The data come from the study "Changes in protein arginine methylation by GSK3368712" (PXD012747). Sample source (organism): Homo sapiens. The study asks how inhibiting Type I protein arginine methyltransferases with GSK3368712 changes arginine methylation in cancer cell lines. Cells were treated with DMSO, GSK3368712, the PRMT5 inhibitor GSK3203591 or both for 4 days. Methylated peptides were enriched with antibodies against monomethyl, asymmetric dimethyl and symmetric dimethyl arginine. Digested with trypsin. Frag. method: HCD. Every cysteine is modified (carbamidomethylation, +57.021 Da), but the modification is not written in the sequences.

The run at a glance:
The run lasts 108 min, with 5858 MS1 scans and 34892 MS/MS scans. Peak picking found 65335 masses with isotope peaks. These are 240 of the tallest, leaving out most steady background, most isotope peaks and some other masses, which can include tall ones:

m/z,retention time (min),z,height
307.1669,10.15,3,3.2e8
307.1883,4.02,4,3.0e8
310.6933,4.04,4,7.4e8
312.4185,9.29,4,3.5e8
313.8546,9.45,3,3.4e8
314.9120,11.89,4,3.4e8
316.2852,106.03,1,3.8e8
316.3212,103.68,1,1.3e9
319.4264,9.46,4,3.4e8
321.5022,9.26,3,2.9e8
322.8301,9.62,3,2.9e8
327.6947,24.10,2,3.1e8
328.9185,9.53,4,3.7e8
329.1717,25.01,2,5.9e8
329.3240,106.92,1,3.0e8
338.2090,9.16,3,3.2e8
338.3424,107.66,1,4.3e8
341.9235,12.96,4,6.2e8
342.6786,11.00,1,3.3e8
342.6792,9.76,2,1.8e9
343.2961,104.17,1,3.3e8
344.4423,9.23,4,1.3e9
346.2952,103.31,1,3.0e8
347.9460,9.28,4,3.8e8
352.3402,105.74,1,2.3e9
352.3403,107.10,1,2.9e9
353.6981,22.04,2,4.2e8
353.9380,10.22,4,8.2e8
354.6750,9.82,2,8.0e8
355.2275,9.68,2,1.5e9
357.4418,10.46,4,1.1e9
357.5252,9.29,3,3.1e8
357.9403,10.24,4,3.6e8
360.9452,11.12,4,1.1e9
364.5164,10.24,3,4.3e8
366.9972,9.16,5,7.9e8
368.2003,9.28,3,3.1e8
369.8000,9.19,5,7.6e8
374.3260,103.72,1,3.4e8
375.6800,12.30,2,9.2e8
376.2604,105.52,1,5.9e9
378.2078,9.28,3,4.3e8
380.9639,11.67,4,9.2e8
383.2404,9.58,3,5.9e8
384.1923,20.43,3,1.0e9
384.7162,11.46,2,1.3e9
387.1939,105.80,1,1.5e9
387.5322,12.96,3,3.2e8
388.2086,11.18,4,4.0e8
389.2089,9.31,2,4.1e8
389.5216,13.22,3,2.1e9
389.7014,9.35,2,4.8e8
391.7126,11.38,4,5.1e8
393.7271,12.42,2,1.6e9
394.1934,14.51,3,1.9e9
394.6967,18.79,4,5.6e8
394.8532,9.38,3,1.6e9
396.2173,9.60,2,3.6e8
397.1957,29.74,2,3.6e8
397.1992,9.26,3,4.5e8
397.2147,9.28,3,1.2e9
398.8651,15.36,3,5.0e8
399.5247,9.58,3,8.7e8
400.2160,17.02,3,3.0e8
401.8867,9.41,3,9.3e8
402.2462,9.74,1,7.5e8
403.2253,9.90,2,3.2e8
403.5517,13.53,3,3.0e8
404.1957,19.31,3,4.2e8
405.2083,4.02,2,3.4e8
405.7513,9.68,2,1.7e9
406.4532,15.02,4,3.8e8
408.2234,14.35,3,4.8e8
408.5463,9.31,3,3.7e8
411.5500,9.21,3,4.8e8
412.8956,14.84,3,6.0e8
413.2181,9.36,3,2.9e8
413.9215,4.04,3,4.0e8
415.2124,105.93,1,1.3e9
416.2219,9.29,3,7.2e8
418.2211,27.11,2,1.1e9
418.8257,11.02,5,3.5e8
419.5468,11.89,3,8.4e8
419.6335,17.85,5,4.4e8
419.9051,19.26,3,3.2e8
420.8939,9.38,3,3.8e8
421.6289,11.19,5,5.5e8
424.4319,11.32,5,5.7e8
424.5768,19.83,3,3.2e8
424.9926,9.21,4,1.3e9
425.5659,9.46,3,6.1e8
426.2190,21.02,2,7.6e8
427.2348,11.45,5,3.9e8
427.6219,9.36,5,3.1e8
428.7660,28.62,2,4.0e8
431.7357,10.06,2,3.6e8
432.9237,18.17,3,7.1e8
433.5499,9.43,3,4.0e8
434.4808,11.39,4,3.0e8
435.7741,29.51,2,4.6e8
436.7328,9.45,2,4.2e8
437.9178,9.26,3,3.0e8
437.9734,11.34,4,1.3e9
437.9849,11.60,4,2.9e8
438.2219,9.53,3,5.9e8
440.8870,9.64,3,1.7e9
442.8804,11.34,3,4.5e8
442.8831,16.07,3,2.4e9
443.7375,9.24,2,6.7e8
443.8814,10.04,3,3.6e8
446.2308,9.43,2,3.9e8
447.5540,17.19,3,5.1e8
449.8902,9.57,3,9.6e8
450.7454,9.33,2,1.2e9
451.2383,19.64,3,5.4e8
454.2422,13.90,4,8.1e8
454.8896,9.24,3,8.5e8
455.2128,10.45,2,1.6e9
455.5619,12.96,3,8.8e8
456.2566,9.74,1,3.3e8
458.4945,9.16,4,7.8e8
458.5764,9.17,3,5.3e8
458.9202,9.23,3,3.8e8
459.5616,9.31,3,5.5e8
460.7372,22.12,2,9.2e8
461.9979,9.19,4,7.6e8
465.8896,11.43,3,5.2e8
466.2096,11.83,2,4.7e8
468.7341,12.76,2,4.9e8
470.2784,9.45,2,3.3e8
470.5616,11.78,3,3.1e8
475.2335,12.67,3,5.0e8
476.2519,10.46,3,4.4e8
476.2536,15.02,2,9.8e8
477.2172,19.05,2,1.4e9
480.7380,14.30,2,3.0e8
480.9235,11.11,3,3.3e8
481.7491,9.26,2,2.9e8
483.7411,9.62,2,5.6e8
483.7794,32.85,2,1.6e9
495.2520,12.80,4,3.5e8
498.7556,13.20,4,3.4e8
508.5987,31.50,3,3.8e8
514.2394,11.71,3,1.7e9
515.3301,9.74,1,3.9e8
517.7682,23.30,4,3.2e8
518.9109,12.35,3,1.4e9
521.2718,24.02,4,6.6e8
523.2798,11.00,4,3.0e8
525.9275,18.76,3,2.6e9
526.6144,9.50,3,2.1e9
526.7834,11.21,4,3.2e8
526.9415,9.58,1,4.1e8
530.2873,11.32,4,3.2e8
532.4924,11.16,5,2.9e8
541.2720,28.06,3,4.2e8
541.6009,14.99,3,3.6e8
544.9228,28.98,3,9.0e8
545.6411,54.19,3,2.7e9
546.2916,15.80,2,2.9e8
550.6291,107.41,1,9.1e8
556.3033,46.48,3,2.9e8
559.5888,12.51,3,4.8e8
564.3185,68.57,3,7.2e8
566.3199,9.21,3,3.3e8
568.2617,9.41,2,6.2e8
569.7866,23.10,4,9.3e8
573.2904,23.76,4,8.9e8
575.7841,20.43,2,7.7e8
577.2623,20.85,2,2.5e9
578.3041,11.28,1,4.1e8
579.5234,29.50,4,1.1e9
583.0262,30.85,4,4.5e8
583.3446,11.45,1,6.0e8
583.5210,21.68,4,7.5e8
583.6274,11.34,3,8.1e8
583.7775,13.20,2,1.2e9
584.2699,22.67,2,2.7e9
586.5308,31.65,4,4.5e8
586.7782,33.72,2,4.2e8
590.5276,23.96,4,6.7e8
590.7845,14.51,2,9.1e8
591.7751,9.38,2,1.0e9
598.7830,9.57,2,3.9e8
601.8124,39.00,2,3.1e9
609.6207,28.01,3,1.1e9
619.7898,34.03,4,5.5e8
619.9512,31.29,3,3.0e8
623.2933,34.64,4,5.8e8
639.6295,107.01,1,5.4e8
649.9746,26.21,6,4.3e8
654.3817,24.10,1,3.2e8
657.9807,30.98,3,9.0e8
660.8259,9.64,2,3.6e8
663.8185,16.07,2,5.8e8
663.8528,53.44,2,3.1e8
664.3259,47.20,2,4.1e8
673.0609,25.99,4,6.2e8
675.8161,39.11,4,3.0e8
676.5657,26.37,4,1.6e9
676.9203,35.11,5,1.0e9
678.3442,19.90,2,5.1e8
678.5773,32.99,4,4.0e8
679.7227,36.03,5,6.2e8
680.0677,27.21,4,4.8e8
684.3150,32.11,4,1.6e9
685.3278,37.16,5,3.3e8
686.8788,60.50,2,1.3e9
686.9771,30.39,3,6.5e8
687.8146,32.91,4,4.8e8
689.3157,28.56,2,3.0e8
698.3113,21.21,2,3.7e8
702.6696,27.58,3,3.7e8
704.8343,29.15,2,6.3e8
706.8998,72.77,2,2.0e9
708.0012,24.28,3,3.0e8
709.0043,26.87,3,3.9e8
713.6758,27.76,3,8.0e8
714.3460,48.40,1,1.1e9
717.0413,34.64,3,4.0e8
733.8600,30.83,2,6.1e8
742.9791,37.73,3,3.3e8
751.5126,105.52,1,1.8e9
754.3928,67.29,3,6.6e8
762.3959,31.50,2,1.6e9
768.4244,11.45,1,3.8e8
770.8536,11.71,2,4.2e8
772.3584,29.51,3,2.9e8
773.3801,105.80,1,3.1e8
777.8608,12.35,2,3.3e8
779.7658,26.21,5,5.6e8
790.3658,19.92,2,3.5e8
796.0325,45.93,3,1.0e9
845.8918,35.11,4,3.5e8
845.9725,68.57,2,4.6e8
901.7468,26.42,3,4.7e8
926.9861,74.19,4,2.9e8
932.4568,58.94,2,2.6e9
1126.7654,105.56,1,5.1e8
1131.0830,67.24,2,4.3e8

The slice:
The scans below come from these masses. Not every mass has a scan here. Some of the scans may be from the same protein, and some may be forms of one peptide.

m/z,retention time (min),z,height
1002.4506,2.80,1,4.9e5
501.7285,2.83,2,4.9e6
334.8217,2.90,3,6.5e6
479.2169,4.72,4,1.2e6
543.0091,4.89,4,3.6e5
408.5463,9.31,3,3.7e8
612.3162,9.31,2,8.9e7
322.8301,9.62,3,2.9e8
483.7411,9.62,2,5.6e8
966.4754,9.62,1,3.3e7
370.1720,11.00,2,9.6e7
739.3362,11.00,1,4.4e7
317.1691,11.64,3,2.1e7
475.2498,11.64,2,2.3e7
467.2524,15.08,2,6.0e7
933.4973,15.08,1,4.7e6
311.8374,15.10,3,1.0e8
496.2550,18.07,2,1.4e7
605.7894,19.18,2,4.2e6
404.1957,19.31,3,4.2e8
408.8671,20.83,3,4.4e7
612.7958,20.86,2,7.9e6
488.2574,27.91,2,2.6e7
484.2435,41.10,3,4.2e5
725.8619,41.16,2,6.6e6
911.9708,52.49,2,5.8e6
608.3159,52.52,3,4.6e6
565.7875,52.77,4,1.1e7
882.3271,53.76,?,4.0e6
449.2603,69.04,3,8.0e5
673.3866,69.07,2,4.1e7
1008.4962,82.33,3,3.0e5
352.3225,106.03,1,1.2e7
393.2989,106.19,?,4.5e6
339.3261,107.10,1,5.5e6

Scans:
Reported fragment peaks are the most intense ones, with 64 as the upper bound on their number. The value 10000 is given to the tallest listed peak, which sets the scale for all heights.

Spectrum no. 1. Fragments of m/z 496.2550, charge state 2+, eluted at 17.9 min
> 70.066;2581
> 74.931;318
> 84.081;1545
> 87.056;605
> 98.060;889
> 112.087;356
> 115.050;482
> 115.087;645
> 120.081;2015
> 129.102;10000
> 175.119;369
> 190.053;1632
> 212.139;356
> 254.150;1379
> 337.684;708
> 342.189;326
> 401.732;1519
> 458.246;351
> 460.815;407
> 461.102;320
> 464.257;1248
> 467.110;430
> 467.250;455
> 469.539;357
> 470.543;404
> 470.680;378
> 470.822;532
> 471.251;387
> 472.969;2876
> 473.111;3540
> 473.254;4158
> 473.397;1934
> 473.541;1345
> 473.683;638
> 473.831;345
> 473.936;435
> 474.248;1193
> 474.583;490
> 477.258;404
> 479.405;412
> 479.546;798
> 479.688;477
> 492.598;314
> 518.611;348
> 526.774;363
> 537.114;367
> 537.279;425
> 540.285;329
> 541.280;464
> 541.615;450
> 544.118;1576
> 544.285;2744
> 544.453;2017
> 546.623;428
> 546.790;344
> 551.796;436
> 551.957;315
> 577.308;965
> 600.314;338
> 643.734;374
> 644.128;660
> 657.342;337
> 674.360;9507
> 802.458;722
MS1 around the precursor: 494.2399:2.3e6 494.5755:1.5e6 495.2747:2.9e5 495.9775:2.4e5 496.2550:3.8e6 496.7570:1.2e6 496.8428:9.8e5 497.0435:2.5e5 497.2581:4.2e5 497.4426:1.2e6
Possible identities: {"[+42.0106]-M[+15.9949]KPGFSPR[+14.0157]": 0.90}
From: rRNA 2'-O-methyltransferase fibrillarin (FBL, P22087)
Interpreted peaks:
  70.07 imm(P)
  84.08 imm(K-NH3)
  120.08 imm(F)
  190.05 b1
  254.15 b2-CH4SO
  337.68 y6(2+)
  401.73 y7(2+)
  464.26 parent-CH4SO(2+)
  577.31 y5
  657.34 y6-NH3
  674.36 y6
  802.46 y7

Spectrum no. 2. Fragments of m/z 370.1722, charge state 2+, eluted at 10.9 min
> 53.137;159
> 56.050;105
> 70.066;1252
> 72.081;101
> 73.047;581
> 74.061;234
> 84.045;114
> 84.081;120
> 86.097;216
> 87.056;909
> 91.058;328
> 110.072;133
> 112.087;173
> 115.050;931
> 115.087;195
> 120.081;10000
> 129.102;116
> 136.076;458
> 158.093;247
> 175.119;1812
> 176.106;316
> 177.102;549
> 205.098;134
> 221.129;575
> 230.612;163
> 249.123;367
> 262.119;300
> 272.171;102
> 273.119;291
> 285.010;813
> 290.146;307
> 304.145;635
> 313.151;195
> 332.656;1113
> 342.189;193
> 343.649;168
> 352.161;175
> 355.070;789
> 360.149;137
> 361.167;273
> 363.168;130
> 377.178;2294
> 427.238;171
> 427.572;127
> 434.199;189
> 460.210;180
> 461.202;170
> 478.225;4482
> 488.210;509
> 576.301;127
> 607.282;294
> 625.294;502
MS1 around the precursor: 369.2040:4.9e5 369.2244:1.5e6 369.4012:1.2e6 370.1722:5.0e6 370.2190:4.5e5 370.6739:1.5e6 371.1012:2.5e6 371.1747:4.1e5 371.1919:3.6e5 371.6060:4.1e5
Possible identities: {"GGFTSDR": 0.98}
From: CCHC-type zinc finger nucleic acid binding protein (CNBP, P62633)
Interpreted peaks:
  74.06 imm(T)
  87.06 a2
  112.09 imm(R-NH3)
  115.05 b2
  120.08 imm(F)
  158.09 y1-NH3
  175.12 y1
  177.10 int(GF-CO)
  205.10 int(GF)
  221.13 int(FT-CO)
  230.61 y4-H2O(2+)
  249.12 int(FT)
  262.12 b3
  273.12 y2-NH3
  290.15 y2
  304.15 y5-H2O(2+)
  313.15 y5(2+)
  332.66 y6-H2O(2+)
  360.15 y3-NH3
  361.17 parent-H2O(2+)
  363.17 b4
  377.18 y3
  461.20 y4-NH3
  478.23 y4
  607.28 y5-H2O
  625.29 y5

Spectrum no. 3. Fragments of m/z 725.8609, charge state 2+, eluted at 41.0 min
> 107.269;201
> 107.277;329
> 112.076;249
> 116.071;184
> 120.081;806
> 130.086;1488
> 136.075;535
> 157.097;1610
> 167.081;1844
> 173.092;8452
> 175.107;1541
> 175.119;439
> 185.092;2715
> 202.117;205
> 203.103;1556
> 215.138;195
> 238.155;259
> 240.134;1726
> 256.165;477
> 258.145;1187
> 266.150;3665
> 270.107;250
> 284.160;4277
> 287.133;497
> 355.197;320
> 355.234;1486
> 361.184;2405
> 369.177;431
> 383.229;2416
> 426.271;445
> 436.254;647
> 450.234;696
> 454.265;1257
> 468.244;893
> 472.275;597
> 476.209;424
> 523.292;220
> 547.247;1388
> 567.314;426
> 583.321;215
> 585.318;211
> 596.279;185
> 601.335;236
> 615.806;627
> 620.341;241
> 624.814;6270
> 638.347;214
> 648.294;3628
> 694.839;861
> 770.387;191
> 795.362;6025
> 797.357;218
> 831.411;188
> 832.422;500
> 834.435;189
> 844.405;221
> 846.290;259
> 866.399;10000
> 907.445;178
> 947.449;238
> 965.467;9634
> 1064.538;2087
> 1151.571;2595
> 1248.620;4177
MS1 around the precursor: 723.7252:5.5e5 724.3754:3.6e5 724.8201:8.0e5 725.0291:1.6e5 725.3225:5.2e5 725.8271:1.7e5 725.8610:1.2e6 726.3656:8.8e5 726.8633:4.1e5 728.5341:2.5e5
Possible identities: {"TTPSVVAFTADGER": 0.99}
From: Stress-70 protein, mitochondrial (HSPA9, P38646)
Interpreted peaks:
  120.08 imm(F)
  173.09 int(TA)
  175.11 a2
  175.12 y1
  185.09 b2-H2O
  203.10 b2
  266.15 int(PSV-H2O)
  284.16 int(PSV)
  287.13 y2-NH3
  361.18 y3
  369.18 b4-H2O
  383.23 int(PSVV)
  454.27 int(PSVVA)
  468.24 b5-H2O
  476.21 y4
  547.25 y5
  567.31 b6-H2O
  585.32 b6
  601.34 int(PSVVAF)
  615.81 y12-H2O(2+)
  624.81 y12(2+)
  638.35 b7-H2O
  648.29 y6
  795.36 y7
  866.40 y8
  947.45 y9-H2O
  965.47 y9
  1064.54 y10
  1151.57 y11
  1248.62 y12

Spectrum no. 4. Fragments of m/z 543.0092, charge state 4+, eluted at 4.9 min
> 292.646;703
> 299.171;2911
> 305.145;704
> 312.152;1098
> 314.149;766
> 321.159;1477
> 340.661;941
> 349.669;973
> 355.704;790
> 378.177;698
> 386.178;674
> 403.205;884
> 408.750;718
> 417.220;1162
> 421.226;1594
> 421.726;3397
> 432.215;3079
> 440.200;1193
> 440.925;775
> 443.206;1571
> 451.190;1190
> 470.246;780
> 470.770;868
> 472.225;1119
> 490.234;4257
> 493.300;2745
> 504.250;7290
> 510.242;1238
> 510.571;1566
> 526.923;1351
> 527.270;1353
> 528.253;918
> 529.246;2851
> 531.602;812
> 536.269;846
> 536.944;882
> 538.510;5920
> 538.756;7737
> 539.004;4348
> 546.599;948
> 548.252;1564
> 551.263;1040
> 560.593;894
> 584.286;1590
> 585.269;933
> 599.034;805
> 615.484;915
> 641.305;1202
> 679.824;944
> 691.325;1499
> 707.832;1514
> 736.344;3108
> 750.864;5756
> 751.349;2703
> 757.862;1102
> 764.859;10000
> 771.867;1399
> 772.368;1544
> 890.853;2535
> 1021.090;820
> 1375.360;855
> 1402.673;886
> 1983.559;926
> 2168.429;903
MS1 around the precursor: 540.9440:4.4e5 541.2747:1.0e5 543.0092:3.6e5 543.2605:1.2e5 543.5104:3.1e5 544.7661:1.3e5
Possible identities: {"GR[+28.0313]GGGGGGGGGGGGGR[+28.0313]GGGGFHSGGNR": 0.35}
From: rRNA 2'-O-methyltransferase fibrillarin (FBL, P22087), if the peptide is right
Interpreted peaks:
  292.65 b8(2+)
  305.15 y6-H2O(2+)
  312.15 b9-H2O(2+)
  314.15 y6(2+)
  321.16 b9(2+)
  340.66 b10-H2O(2+)
  349.67 b10(2+)
  378.18 b11(2+)
  386.18 y4-NH3
  403.21 y4
  470.25 b6
  472.23 y16(3+)
  490.23 y5
  510.24 y18(3+)
  527.27 b7
  529.25 y19(3+)
  538.51 parent-H2O(4+)
  538.76 parent-NH3(4+)
  539.00 parent-NH3(4+) 13C
  548.25 y20(3+)
  560.59 b22(3+)
  584.29 b8
  585.27 y12-NH3(2+)
  641.31 b9
  707.83 y16(2+)
  736.34 y17(2+)
  764.86 y18(2+)
  771.87 b21(2+)
  772.37 b21(2+) 13C

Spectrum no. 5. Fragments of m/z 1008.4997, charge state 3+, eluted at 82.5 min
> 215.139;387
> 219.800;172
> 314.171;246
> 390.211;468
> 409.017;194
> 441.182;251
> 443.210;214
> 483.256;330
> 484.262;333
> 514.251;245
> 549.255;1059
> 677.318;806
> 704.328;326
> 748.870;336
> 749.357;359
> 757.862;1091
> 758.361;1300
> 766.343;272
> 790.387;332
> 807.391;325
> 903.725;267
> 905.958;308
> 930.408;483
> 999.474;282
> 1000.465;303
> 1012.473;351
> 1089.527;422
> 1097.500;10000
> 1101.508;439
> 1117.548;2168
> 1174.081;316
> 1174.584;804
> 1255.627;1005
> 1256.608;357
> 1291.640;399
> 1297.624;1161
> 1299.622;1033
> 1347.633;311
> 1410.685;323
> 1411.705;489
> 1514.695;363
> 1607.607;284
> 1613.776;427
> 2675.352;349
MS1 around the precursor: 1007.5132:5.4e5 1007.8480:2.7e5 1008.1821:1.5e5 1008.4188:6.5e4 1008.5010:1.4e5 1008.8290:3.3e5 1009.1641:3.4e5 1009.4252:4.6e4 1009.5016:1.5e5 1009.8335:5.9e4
Possible identities: {"ETAENYLGHTAK[+14.0157]NAVITVPAYFNDSQR": 0.85}
From: Stress-70 protein, mitochondrial (HSPA9, P38646)
Interpreted peaks:
  215.14 int(IT)
  390.21 y3
  549.26 y9(2+)
  748.87 b14-H2O(2+)
  749.36 b14-NH3(2+)
  757.86 b14(2+)
  758.36 b14(2+) 13C
  766.34 y6
  807.39 b15(2+)
  905.96 b17-NH3(2+)
  1000.47 y8
  1097.50 y9
  1297.62 y11
  1410.69 y12
  1514.70 b14
  1613.78 b15

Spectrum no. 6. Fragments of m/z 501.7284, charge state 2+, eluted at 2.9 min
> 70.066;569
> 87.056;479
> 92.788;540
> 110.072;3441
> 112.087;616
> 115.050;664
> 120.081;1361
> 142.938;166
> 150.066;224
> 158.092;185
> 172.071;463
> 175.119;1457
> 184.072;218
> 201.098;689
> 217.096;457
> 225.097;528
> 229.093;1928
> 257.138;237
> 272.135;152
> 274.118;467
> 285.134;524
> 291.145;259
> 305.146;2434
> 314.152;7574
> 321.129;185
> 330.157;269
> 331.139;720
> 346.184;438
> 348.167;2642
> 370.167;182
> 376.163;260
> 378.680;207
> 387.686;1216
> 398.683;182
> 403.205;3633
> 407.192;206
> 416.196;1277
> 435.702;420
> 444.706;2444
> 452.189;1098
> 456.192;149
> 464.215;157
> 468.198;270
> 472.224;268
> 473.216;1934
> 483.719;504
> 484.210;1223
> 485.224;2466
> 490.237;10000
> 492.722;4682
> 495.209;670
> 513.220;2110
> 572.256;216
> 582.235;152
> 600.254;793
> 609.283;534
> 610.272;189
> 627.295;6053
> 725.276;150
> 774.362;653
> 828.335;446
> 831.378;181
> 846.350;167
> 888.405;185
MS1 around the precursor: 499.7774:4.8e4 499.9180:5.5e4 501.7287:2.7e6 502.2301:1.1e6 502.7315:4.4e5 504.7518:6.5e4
Possible identities: {"GGGGFHSGGNR": 0.99}
From: rRNA 2'-O-methyltransferase fibrillarin (FBL, P22087)
Interpreted peaks:
  87.06 a2
  110.07 imm(H)
  112.09 imm(R-NH3)
  115.05 b2
  120.08 imm(F)
  158.09 y1-NH3
  172.07 b3
  175.12 y1
  201.10 a4
  225.10 int(HS)
  229.09 b4
  257.14 int(FH-CO)
  272.14 y2-NH3
  285.13 int(FH)
  305.15 y6-H2O(2+)
  314.15 y6(2+)
  346.18 y3
  348.17 a5
  376.16 b5
  378.68 y7-H2O(2+)
  387.69 y7(2+)
  403.21 y4
  407.19 y8-H2O(2+)
  416.20 y8(2+)
  435.70 y9-H2O(2+)
  444.71 y9(2+)
  464.22 y10-H2O(2+)
  472.22 y5-H2O
  473.22 y10(2+)
  485.22 a6
  490.24 y5
  492.72 parent-H2O(2+)
  495.21 b6-H2O
  513.22 b6
  572.26 a7
  582.24 b7-H2O
  600.25 b7
  609.28 y6-H2O
  610.27 y6-NH3
  627.30 y6
  774.36 y7
  828.34 b10
  831.38 y8
  888.41 y9

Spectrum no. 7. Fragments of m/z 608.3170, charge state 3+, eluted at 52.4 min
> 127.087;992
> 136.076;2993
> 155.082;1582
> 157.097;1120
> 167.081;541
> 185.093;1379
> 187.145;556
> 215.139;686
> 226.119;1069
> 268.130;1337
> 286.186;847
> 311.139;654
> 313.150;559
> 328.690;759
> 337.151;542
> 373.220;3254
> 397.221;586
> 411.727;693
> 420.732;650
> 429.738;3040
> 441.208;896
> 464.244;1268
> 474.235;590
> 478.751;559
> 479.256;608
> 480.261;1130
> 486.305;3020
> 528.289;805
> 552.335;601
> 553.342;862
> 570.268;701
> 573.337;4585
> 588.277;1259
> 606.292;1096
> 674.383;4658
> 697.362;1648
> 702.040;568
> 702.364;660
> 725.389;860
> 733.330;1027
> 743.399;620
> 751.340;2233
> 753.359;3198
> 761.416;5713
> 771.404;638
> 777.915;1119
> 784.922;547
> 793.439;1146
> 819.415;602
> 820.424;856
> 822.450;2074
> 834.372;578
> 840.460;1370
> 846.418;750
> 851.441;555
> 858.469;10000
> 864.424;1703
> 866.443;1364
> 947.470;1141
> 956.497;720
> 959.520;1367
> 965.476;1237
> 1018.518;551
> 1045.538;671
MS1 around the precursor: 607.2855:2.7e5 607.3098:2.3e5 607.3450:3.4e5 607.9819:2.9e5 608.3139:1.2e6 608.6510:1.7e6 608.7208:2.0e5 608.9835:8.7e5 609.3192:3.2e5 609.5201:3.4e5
Possible identities: {"GPASQFYITPSTSLSPR[+14.0157]": 0.99}
From: YLP motif-containing protein 1 (YLPM1, P49750)
Interpreted peaks:
  127.09 a2
  136.08 imm(Y)
  155.08 b2
  157.10 int(PS-CO)
  167.08 int(PS-H2O)
  185.09 int(PS)
  187.15 int(IT-CO)
  215.14 int(IT)
  226.12 b3
  286.19 y2
  311.14 int(FY)
  313.15 b4
  328.69 y6-H2O(2+)
  373.22 y3
  420.73 y8-H2O(2+)
  429.74 y8(2+)
  441.21 b5
  480.26 y9(2+)
  486.31 y4
  528.29 y10-NH3(2+)
  570.27 b6-H2O
  573.34 y5
  588.28 b6
  674.38 y6
  733.33 b7-H2O
  743.40 y7-H2O
  751.34 b7
  761.42 y7
  840.46 y8-H2O
  846.42 b8-H2O
  858.47 y8
  864.42 b8
  947.47 b9-H2O
  959.52 y9
  965.48 b9

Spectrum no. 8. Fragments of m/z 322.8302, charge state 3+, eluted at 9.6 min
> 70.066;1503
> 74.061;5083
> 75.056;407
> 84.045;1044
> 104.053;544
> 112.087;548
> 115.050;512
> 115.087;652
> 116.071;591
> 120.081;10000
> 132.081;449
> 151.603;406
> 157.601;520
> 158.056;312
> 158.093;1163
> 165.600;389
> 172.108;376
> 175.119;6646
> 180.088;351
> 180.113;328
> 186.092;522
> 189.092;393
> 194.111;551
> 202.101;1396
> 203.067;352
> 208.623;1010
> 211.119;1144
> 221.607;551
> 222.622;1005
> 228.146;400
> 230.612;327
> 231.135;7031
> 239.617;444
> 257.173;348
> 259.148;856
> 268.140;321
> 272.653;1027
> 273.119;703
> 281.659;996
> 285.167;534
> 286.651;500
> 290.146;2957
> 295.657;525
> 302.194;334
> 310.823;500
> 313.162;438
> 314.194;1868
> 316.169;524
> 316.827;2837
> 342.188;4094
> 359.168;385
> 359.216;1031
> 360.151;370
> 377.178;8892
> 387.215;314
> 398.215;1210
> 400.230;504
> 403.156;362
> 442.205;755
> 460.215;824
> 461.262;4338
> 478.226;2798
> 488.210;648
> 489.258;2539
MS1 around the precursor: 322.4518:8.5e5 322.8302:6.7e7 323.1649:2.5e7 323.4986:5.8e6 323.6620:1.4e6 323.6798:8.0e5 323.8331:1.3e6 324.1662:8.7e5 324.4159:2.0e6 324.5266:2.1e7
Against scan 2, this peptide measures about 227.14 Da heavier. Shared peaks include that scan's y1, y2, y3 and y4. Shifted by that mass: scan 2's b2 to 342.19 (b4 here), b3 to 489.26 (b5 here).
Possible identities: {"GR[+14.0157]GGFTSDR": 0.99}
From: CCHC-type zinc finger nucleic acid binding protein (CNBP, P62633)
Interpreted peaks:
  74.06 imm(T)
  112.09 imm(R-NH3)
  115.05 int(GG)
  120.08 imm(F)
  158.09 y1-NH3
  175.12 y1
  180.09 y3-H2O(2+)
  189.09 y3(2+)
  203.07 int(SD)
  211.12 b2-NH3
  228.15 b2
  230.61 y4-H2O(2+)
  239.62 y4(2+)
  257.17 a3
  268.14 b3-NH3
  273.12 y2-NH3
  285.17 b3
  286.65 b6-H2O(2+)
  290.15 y2
  295.66 b6(2+)
  314.19 a4
  316.83 parent-H2O(3+)
  342.19 b4
  359.17 y3-H2O
  360.15 y3-NH3
  377.18 y3
  460.22 y4-H2O
  461.26 a5
  478.23 y4
  489.26 b5

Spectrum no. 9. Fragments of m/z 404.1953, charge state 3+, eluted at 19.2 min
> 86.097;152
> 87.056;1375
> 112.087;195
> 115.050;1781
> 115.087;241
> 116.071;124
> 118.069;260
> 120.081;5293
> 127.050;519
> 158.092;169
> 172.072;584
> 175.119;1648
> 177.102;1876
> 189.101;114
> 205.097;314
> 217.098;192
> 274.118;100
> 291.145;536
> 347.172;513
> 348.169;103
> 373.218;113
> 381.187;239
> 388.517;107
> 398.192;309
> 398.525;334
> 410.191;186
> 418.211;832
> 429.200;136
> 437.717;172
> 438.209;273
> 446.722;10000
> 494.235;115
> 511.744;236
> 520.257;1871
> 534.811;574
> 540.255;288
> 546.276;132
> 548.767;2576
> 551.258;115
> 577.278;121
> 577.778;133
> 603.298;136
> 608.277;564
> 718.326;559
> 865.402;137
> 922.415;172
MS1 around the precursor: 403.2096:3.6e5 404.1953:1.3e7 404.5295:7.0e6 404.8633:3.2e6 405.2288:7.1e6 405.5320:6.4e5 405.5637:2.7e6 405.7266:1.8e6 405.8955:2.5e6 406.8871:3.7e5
Possible identities: {"GGGFGGR[+14.0157]GGFGDR": 0.99}
From: rRNA 2'-O-methyltransferase fibrillarin (FBL, P22087)
Interpreted peaks:
  87.06 a2
  112.09 imm(R-NH3)
  115.05 b2
  120.08 imm(F)
  158.09 y1-NH3
  172.07 b3
  175.12 y1
  177.10 int(GF-CO)
  205.10 int(GF)
  347.17 y10(3+)
  381.19 y7-NH3(2+)
  398.19 parent-H2O(3+)
  398.53 parent-H2O(3+) 13C
  418.21 y8(2+)
  437.72 y9-H2O(2+)
  438.21 y9-NH3(2+)
  446.72 y9(2+)
  494.24 y4
  511.74 y10-NH3(2+)
  520.26 y10(2+)
  540.26 y11-NH3(2+)
  548.77 y11(2+)
  551.26 y5
  577.28 y12(2+)
  577.78 y12(2+) 13C
  603.30 b7
  608.28 y6

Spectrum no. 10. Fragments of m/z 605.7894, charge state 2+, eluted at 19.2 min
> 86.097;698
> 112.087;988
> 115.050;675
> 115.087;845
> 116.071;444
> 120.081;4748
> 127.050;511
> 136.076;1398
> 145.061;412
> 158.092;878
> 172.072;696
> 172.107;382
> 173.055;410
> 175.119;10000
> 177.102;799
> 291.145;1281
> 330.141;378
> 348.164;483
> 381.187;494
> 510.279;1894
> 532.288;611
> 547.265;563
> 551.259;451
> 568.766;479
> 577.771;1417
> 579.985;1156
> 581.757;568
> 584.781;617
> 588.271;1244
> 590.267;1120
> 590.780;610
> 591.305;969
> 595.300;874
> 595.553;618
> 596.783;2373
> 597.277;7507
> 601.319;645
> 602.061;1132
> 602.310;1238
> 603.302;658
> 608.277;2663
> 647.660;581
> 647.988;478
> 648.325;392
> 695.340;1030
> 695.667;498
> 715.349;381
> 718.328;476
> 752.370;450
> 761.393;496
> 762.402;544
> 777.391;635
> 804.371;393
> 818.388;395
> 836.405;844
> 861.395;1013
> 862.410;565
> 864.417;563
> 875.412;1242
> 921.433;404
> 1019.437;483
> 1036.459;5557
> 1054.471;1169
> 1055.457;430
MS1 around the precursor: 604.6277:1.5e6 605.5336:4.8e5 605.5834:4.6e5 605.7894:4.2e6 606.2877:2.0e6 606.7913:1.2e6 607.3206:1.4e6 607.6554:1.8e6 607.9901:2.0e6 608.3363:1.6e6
The same neutral mass as scan 9, at another charge and at about the same time. Recurring here: that scan's b2, b3, b7, y1, y5 and y6.
Possible identities: {"GGGFGGR[+14.0157]GGFGDR": 0.99}
From: rRNA 2'-O-methyltransferase fibrillarin (FBL, P22087)
Interpreted peaks:
  112.09 imm(R-NH3)
  115.05 b2
  120.08 imm(F)
  145.06 int(GD-CO)
  158.09 y1-NH3
  172.07 b3
  173.06 int(GD)
  175.12 y1
  330.14 y3-NH3
  381.19 y7-NH3(2+)
  551.26 y5
  568.77 y12-NH3(2+)
  590.27 y6-H2O
  596.78 parent-H2O(2+)
  597.28 parent-NH3(2+)
  603.30 b7
  608.28 y6
  818.39 y8-NH3
  864.42 b10
  875.41 y9-NH3
  921.43 b11
  1019.44 b12-NH3
  1036.46 b12

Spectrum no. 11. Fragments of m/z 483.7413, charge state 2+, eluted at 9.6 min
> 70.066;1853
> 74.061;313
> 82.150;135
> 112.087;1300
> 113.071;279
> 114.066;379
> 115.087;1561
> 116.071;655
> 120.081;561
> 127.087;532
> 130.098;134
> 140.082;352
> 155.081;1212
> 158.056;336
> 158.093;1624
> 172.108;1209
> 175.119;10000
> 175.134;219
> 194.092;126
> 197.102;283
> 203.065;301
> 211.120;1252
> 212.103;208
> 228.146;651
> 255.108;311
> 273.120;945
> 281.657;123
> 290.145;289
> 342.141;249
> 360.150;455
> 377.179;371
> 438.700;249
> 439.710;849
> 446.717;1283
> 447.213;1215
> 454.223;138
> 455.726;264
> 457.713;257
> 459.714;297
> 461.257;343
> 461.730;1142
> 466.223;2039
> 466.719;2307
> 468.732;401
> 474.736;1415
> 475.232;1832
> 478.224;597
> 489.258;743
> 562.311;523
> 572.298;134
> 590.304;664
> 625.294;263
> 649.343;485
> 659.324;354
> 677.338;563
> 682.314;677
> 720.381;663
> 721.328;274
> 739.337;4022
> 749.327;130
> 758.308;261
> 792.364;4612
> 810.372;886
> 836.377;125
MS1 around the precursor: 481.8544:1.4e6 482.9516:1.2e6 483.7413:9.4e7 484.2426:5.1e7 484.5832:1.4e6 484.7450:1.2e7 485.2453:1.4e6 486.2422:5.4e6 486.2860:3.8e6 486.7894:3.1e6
Same neutral mass as scan 8, in a different charge state and at about the same time. The peaks in common include scan 8's b2, b5, y1, y2, y3 and y4.
Possible identities: {"GR[+14.0157]GGFTSDR": 0.99}
From: CCHC-type zinc finger nucleic acid binding protein (CNBP, P62633)
Interpreted peaks:
  74.06 imm(T)
  112.09 imm(R-NH3)
  120.08 imm(F)
  158.09 y1-NH3
  175.12 y1
  203.07 int(SD)
  211.12 b2-NH3
  228.15 b2
  273.12 y2-NH3
  290.15 y2
  360.15 y3-NH3
  377.18 y3
  446.72 y8-NH3(2+)
  474.74 parent-H2O(2+)
  475.23 parent-NH3(2+)
  478.22 y4
  489.26 b5
  562.31 a6
  572.30 b6-H2O
  590.30 b6
  625.29 y5
  649.34 a7
  659.32 b7-H2O
  677.34 b7
  682.31 y6
  721.33 y7-H2O
  739.34 y7
  792.36 b8

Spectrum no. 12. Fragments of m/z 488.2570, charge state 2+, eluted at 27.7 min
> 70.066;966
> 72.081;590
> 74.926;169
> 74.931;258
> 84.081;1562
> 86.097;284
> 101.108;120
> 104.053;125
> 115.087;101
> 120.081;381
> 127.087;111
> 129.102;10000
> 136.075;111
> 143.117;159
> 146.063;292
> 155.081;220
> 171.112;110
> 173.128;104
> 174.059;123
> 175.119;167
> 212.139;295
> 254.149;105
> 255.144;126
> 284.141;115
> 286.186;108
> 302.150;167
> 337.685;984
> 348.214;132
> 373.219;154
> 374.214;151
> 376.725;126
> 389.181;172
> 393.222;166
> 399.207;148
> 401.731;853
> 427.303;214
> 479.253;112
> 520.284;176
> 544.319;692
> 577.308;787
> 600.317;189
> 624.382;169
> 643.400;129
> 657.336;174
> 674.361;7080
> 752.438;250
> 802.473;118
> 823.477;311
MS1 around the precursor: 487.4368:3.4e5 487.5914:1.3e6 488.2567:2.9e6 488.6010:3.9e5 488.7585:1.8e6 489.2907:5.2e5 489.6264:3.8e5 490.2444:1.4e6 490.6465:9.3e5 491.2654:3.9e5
Relative to scan 1, this peptide measures about 16.00 Da lighter. The peaks in common include that scan's y5, y6, y6(2+) and y7(2+). Shifted by that mass: scan 1's b1 to 174.06.
Possible identities: {"[+42.0106]-MKPGFSPR[+14.0157]": 0.99}
From: rRNA 2'-O-methyltransferase fibrillarin (FBL, P22087)
Interpreted peaks:
  70.07 imm(P)
  84.08 imm(K-NH3)
  101.11 imm(K)
  104.05 imm(M)
  120.08 imm(F)
  127.09 int(PG-CO)
  146.06 a1
  155.08 int(PG)
  174.06 b1
  284.14 b2-H2O
  286.19 y2
  302.15 b2
  337.69 y6(2+)
  373.22 y3
  389.18 int(PGFS)
  393.22 y7-NH3(2+)
  399.21 b3
  401.73 y7(2+)
  479.25 parent-H2O(2+)
  520.28 y4
  577.31 y5
  657.34 y6-NH3
  674.36 y6

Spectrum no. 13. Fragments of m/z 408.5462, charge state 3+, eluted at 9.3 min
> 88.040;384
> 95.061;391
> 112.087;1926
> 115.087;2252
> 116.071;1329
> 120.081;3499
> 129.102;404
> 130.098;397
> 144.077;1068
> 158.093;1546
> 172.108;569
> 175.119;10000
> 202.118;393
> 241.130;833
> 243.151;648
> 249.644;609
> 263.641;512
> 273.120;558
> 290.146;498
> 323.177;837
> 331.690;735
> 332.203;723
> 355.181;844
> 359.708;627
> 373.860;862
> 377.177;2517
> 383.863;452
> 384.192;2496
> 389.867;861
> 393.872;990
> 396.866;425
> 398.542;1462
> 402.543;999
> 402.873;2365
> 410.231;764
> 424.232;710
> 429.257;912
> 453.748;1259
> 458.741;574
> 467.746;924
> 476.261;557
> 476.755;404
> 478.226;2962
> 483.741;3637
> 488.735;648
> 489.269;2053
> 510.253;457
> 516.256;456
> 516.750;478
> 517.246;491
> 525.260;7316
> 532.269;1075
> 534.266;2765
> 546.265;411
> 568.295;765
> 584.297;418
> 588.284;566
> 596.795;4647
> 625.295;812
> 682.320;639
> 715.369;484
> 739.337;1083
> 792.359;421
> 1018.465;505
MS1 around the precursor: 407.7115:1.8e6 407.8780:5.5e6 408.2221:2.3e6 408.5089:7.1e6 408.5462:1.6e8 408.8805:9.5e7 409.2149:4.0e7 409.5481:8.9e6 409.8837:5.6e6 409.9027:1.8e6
Relative to scan 8, this peptide measures about 257.15 Da heavier. The peaks in common include scan 8's y1, y2, y3 and y4. Shifted by that mass, divided by the ion's charge: that scan's b6(2+) to 424.23 (b8(2+) here).
Possible identities: {"SR[+14.0157]GR[+14.0157]GGFTSDR": 0.90}
From: CCHC-type zinc finger nucleic acid binding protein (CNBP, P62633)
Interpreted peaks:
  88.04 imm(D)
  112.09 imm(R-NH3)
  120.08 imm(F)
  158.09 b3(2+)
  175.12 y1
  241.13 b2-NH3
  243.15 b4(2+)
  273.12 y2-NH3
  290.15 y2
  377.18 y3
  402.54 parent-H2O(3+)
  402.87 parent-NH3(3+)
  424.23 b8(2+)
  458.74 b9-H2O(2+)
  467.75 b9(2+)
  478.23 y4
  483.74 y9(2+)
  516.26 b10-H2O(2+)
  516.75 b10-NH3(2+)
  525.26 b10(2+)
  625.30 y5
  682.32 y6
  739.34 y7

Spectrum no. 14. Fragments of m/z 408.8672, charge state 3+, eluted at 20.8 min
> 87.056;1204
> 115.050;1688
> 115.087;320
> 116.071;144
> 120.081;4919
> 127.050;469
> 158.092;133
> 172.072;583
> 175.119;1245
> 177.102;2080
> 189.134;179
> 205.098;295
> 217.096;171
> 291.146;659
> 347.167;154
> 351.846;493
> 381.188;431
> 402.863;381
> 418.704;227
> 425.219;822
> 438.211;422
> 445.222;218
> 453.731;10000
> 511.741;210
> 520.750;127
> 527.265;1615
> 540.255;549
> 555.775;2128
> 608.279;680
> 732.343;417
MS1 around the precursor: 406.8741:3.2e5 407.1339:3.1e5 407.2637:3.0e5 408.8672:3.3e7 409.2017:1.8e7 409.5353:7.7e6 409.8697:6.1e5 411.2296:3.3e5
Compared with scan 10, the neutral mass is about 14.02 Da heavier. The peaks in common include scan 10's b2, b3, y1 and y6.
Possible identities: {"GGGFGGR[+28.0313]GGFGDR": 0.85}
From: rRNA 2'-O-methyltransferase fibrillarin (FBL, P22087)
Interpreted peaks:
  87.06 a2
  115.05 b2
  120.08 imm(F)
  158.09 y1-NH3
  172.07 b3
  175.12 y1
  177.10 int(GF-CO)
  205.10 int(GF)
  347.17 y3
  351.85 y10(3+)
  402.86 parent-H2O(3+)
  425.22 y8(2+)
  445.22 y9-NH3(2+)
  453.73 y9(2+)
  527.27 y10(2+)
  555.78 y11(2+)
  608.28 y6

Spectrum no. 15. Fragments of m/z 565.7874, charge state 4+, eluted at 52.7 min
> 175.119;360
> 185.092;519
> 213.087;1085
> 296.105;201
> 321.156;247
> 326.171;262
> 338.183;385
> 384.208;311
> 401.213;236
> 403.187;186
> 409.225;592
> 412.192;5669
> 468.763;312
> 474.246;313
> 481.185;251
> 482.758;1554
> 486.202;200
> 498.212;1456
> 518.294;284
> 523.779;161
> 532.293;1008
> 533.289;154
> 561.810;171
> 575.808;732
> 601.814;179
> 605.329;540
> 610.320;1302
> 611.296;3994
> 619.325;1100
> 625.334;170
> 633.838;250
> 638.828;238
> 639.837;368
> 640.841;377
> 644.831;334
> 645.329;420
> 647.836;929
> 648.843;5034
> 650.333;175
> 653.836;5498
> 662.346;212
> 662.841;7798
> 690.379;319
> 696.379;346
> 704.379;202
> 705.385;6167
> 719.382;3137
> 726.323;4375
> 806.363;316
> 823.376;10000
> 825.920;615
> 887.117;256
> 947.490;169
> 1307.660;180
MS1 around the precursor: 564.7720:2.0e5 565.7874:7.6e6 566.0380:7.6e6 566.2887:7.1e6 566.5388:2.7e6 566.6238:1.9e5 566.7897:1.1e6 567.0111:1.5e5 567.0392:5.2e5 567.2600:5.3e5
Possible identities: {"SR[+28.0313]GRGFQFVSSSLPDICYR": 0.40, "SRGR[+28.0313]GFQFVSSSLPDICYR": 0.40}
From: a variant or close relative of CCHC-type zinc finger nucleic acid binding protein (CNBP, P62633)
Interpreted peaks for the first candidate:
  175.12 y1
  185.09 int(PD-CO)
  213.09 int(PD)
  321.16 y2-NH3
  326.17 int(LPD)
  338.18 y2
  384.21 b10(3+)
  403.19 y6-H2O(2+)
  409.23 b7(2+)
  412.19 y6(2+)
  474.25 b8-NH3(2+)
  481.19 y3-NH3
  482.76 b8(2+)
  486.20 int(PDIC)
  498.21 y3
  523.78 b9-NH3(2+)
  532.29 b9(2+)
  575.81 b10(2+)
  610.32 b11-H2O(2+)
  611.30 y4
  619.33 b11(2+)
  653.84 b12-H2O(2+)
  662.84 b12(2+)
  719.38 b13(2+)
  726.32 y5
  823.38 y6
  947.49 b8-NH3
  1307.66 b12-NH3

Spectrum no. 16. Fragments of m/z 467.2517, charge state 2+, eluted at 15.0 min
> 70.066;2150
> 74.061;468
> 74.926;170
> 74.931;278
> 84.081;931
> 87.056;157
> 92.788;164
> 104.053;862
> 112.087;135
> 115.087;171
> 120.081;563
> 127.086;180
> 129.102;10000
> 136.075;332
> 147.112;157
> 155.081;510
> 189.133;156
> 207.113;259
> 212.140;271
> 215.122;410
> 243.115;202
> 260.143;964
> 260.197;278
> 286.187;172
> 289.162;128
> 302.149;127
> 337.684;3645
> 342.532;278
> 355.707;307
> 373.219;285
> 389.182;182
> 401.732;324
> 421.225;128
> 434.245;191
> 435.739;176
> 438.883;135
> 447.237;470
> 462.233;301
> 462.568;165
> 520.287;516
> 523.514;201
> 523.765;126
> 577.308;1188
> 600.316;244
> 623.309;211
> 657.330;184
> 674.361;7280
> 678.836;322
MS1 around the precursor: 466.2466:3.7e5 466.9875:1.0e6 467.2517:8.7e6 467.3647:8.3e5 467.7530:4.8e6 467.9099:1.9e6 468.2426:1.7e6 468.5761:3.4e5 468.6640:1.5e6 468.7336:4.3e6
Relative to scan 12, the neutral mass is about 42.01 Da lighter. Shared peaks include scan 12's y2, y3, y4, y5, y6, y6(2+) and y7(2+). Moved by the same mass: that scan's b2 to 260.14.
Possible identities: {"MKPGFSPR[+14.0157]": 0.99}
From: rRNA 2'-O-methyltransferase fibrillarin (FBL, P22087)
Interpreted peaks:
  70.07 imm(P)
  84.08 imm(K-NH3)
  104.05 imm(M)
  120.08 imm(F)
  127.09 int(PG-CO)
  155.08 int(PG)
  189.13 y1
  243.12 b2-NH3
  260.14 b2
  286.19 y2
  302.15 int(PGF)
  337.68 y6(2+)
  373.22 y3
  389.18 int(PGFS)
  401.73 y7(2+)
  520.29 y4
  577.31 y5
  657.33 y6-NH3
  674.36 y6

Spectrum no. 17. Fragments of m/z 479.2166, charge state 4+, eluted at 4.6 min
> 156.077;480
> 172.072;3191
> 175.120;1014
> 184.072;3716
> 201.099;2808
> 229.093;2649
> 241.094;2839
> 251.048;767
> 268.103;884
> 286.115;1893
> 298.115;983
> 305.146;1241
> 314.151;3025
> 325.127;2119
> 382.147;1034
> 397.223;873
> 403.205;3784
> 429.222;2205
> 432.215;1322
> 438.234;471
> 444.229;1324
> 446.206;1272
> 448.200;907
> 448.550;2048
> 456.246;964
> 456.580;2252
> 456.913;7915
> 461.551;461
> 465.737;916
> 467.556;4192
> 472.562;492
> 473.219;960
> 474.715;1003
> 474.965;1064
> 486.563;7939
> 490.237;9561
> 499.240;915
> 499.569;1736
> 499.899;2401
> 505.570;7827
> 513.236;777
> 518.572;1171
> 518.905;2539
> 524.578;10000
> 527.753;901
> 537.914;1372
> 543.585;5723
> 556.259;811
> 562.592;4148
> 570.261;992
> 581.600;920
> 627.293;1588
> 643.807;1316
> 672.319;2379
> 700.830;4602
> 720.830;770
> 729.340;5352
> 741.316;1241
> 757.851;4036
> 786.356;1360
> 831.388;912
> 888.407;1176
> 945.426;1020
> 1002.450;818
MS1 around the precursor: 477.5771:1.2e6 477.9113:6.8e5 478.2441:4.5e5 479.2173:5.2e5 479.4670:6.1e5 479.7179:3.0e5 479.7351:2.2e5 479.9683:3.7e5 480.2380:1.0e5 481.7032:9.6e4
Compared with scan 6, the neutral mass is about 911.40 Da heavier. Recurring here: scan 6's y1, y4, y5, y6, y6(2+), y8, y9 and y10(2+).
Possible identities: {"GGGGGGGGGGGGGR[+14.0157]GGGGFHSGGNR": 0.99}
From: rRNA 2'-O-methyltransferase fibrillarin (FBL, P22087)
Interpreted peaks:
  172.07 b3
  175.12 y1
  201.10 a4
  229.09 b4
  268.10 b5-H2O
  286.12 b5
  305.15 y6-H2O(2+)
  314.15 y6(2+)
  325.13 b6-H2O
  382.15 b7-H2O
  403.21 y4
  448.55 y15(3+)
  467.56 y16(3+)
  473.22 y10(2+)
  474.72 parent-H2O(4+)
  474.97 parent-NH3(4+)
  486.56 y17(3+)
  490.24 y5
  505.57 y18(3+)
  524.58 y19(3+)
  543.59 y20(3+)
  562.59 y21(3+)
  581.60 y22(3+)
  627.29 y6
  643.81 y14(2+)
  672.32 y15(2+)
  700.83 y16(2+)
  720.83 y17-NH3(2+)
  729.34 y17(2+)
  757.85 y18(2+)
  786.36 y19(2+)
  831.39 y8
  888.41 y9
  945.43 y10
  1002.45 y11

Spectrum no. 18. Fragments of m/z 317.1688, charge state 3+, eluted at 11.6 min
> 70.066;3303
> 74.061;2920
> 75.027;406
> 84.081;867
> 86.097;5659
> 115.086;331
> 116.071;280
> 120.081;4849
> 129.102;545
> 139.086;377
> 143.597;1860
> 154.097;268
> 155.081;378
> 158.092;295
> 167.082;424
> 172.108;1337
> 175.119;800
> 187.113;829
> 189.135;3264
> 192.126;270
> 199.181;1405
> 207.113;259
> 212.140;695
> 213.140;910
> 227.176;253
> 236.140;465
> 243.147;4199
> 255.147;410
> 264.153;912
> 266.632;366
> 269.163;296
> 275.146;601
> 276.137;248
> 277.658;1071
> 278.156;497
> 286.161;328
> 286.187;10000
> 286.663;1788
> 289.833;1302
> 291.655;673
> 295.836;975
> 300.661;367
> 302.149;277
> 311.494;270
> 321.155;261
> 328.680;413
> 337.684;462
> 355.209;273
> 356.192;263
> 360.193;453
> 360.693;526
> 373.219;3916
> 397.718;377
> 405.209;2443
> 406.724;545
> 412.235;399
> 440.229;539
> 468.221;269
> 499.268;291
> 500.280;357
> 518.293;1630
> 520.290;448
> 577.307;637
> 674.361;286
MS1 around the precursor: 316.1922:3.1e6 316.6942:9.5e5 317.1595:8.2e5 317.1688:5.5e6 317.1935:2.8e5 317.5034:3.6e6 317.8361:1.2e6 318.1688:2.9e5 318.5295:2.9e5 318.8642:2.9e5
Compared with scan 16, the neutral mass is about 16.00 Da heavier. The peaks in common include that scan's y1, y2, y3, y4, y5, y6 and y6(2+). Moved by the same mass: that scan's b2 to 276.14.
Possible identities: {"M[+15.9949]KPGFSPR[+14.0157]": 0.99}
From: rRNA 2'-O-methyltransferase fibrillarin (FBL, P22087)
Interpreted peaks:
  70.07 imm(P)
  84.08 imm(K-NH3)
  120.08 imm(F)
  143.60 y2(2+)
  155.08 int(PG)
  172.11 y1-NH3
  187.11 y3(2+)
  189.14 y1
  212.14 b2-CH4SO
  269.16 y2-NH3
  276.14 b2
  286.19 y2
  295.84 parent-CH4SO(3+)
  302.15 int(PGF)
  311.49 parent-NH3(3+)
  328.68 y6-H2O(2+)
  337.68 y6(2+)
  355.21 y3-H2O
  356.19 y3-NH3
  373.22 y3
  520.29 y4
  577.31 y5
  674.36 y6

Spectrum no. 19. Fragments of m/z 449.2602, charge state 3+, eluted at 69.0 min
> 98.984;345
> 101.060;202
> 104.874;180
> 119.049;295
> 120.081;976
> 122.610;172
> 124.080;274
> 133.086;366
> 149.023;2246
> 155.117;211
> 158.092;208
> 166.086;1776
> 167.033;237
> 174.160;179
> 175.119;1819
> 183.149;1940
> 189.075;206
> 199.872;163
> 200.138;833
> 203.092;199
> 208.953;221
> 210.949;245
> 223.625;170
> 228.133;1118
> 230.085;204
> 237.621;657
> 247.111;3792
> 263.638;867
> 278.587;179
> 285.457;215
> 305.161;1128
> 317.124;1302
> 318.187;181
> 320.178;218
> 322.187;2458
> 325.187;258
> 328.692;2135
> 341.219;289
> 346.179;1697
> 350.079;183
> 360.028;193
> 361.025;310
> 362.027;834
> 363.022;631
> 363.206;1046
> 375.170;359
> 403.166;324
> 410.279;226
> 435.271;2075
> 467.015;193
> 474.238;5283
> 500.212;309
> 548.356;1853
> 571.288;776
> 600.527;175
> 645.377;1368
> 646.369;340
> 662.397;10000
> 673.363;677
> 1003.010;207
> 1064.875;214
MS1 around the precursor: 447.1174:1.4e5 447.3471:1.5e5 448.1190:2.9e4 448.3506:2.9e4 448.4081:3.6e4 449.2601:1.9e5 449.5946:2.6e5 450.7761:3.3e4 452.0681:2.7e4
Possible identities: {"VM[+15.9949]VQPINLIFR": 0.99}
From: Small nuclear ribonucleoprotein E (SNRPE, P62304)
Interpreted peaks:
  120.08 imm(F)
  158.09 y1-NH3
  175.12 y1
  200.14 int(VQ-CO)
  228.13 int(VQ)
  247.11 b2
  305.16 y2-NH3
  318.19 a3
  322.19 y2
  325.19 int(VQP)
  341.22 int(INL)
  346.18 b3
  375.17 int(M[+15.9949]VQ)
  435.27 y3
  474.24 b4
  548.36 y4
  571.29 b5
  645.38 y5-NH3
  662.40 y5

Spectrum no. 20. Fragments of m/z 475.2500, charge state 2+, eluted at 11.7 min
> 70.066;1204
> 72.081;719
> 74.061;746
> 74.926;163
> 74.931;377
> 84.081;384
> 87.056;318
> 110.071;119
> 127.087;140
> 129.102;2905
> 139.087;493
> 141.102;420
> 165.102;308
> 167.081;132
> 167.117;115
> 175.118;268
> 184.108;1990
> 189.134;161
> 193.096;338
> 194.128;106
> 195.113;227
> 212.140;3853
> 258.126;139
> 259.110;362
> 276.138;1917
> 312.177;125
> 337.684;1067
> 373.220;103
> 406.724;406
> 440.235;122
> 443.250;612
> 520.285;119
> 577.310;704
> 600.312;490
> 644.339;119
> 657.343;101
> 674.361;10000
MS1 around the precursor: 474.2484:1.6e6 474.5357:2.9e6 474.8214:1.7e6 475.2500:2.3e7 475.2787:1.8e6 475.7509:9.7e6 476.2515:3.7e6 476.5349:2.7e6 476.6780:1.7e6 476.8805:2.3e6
The same neutral mass as scan 18, at another charge and at about the same time. Recurring here: scan 18's b2, y1, y3, y4, y5, y6 and y6(2+).
Possible identities: {"M[+15.9949]KPGFSPR[+14.0157]": 0.99}
From: rRNA 2'-O-methyltransferase fibrillarin (FBL, P22087)
Interpreted peaks:
  70.07 imm(P)
  84.08 imm(K-NH3)
  189.13 y1
  212.14 b2-CH4SO
  258.13 b2-H2O
  259.11 b2-NH3
  276.14 b2
  337.68 y6(2+)
  373.22 y3
  443.25 parent-CH4SO(2+)
  520.29 y4
  577.31 y5
  600.31 b6-CH4SO
  657.34 y6-NH3
  674.36 y6

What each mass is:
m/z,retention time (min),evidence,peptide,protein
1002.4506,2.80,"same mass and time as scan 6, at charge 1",GGGGFHSGGNR,FBL
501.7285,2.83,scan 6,GGGGFHSGGNR,FBL
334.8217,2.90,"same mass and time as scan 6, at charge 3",GGGGFHSGGNR,FBL
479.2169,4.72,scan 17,GGGGGGGGGGGGGR[+14.0157]GGGGFHSGGNR,FBL
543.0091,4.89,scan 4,GR[+28.0313]GGGGGGGGGGGGGR[+28.0313]GGGGFHSGGNR (only a guess),"FBL, if the peptide is right"
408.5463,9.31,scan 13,SR[+14.0157]GR[+14.0157]GGFTSDR,CNBP
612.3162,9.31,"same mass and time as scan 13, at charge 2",SR[+14.0157]GR[+14.0157]GGFTSDR,CNBP
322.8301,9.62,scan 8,GR[+14.0157]GGFTSDR,CNBP
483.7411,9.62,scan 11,GR[+14.0157]GGFTSDR,CNBP
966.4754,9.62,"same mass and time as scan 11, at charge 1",GR[+14.0157]GGFTSDR,CNBP
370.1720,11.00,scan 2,GGFTSDR,CNBP
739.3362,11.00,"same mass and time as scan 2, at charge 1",GGFTSDR,CNBP
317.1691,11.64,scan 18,M[+15.9949]KPGFSPR[+14.0157],FBL
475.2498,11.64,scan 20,M[+15.9949]KPGFSPR[+14.0157],FBL
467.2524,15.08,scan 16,MKPGFSPR[+14.0157],FBL
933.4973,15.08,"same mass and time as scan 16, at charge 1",MKPGFSPR[+14.0157],FBL
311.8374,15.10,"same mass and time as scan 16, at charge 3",MKPGFSPR[+14.0157],FBL
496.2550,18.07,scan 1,[+42.0106]-M[+15.9949]KPGFSPR[+14.0157],FBL
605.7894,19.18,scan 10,GGGFGGR[+14.0157]GGFGDR,FBL
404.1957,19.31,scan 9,GGGFGGR[+14.0157]GGFGDR,FBL
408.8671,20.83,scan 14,GGGFGGR[+28.0313]GGFGDR,FBL
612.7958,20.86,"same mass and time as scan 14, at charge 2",GGGFGGR[+28.0313]GGFGDR,FBL
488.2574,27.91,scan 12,[+42.0106]-MKPGFSPR[+14.0157],FBL
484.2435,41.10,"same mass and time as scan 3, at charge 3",TTPSVVAFTADGER,HSPA9
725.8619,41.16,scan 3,TTPSVVAFTADGER,HSPA9
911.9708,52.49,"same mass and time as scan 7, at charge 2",GPASQFYITPSTSLSPR[+14.0157],YLPM1
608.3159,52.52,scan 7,GPASQFYITPSTSLSPR[+14.0157],YLPM1
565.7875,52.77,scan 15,SR[+28.0313]GRGFQFVSSSLPDICYR (site uncertain),a variant or close relative of CNBP
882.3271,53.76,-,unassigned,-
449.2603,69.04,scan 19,VM[+15.9949]VQPINLIFR,SNRPE
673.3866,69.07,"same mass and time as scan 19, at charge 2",VM[+15.9949]VQPINLIFR,SNRPE
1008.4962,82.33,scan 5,ETAENYLGHTAK[+14.0157]NAVITVPAYFNDSQR,HSPA9
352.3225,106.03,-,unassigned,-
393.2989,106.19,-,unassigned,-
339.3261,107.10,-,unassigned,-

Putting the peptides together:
- Scans 1, 6, 9, 10, 12, 14, 16, 17, 18 and 20: 4 peptides of rRNA 2'-O-methyltransferase fibrillarin (FBL, P22087). These scans cover residues 1-21 and 46-70 of its 321 residues. Scan 4 may belong here too.
- Scans 2, 8, 11, 13 and 15: 4 peptides of CCHC-type zinc finger nucleic acid binding protein (CNBP, P62633) or of its close relatives.
- Scans 3 and 5: 2 peptides of Stress-70 protein, mitochondrial (HSPA9, P38646). These scans cover residues 86-99 and 176-202 of its 679 residues.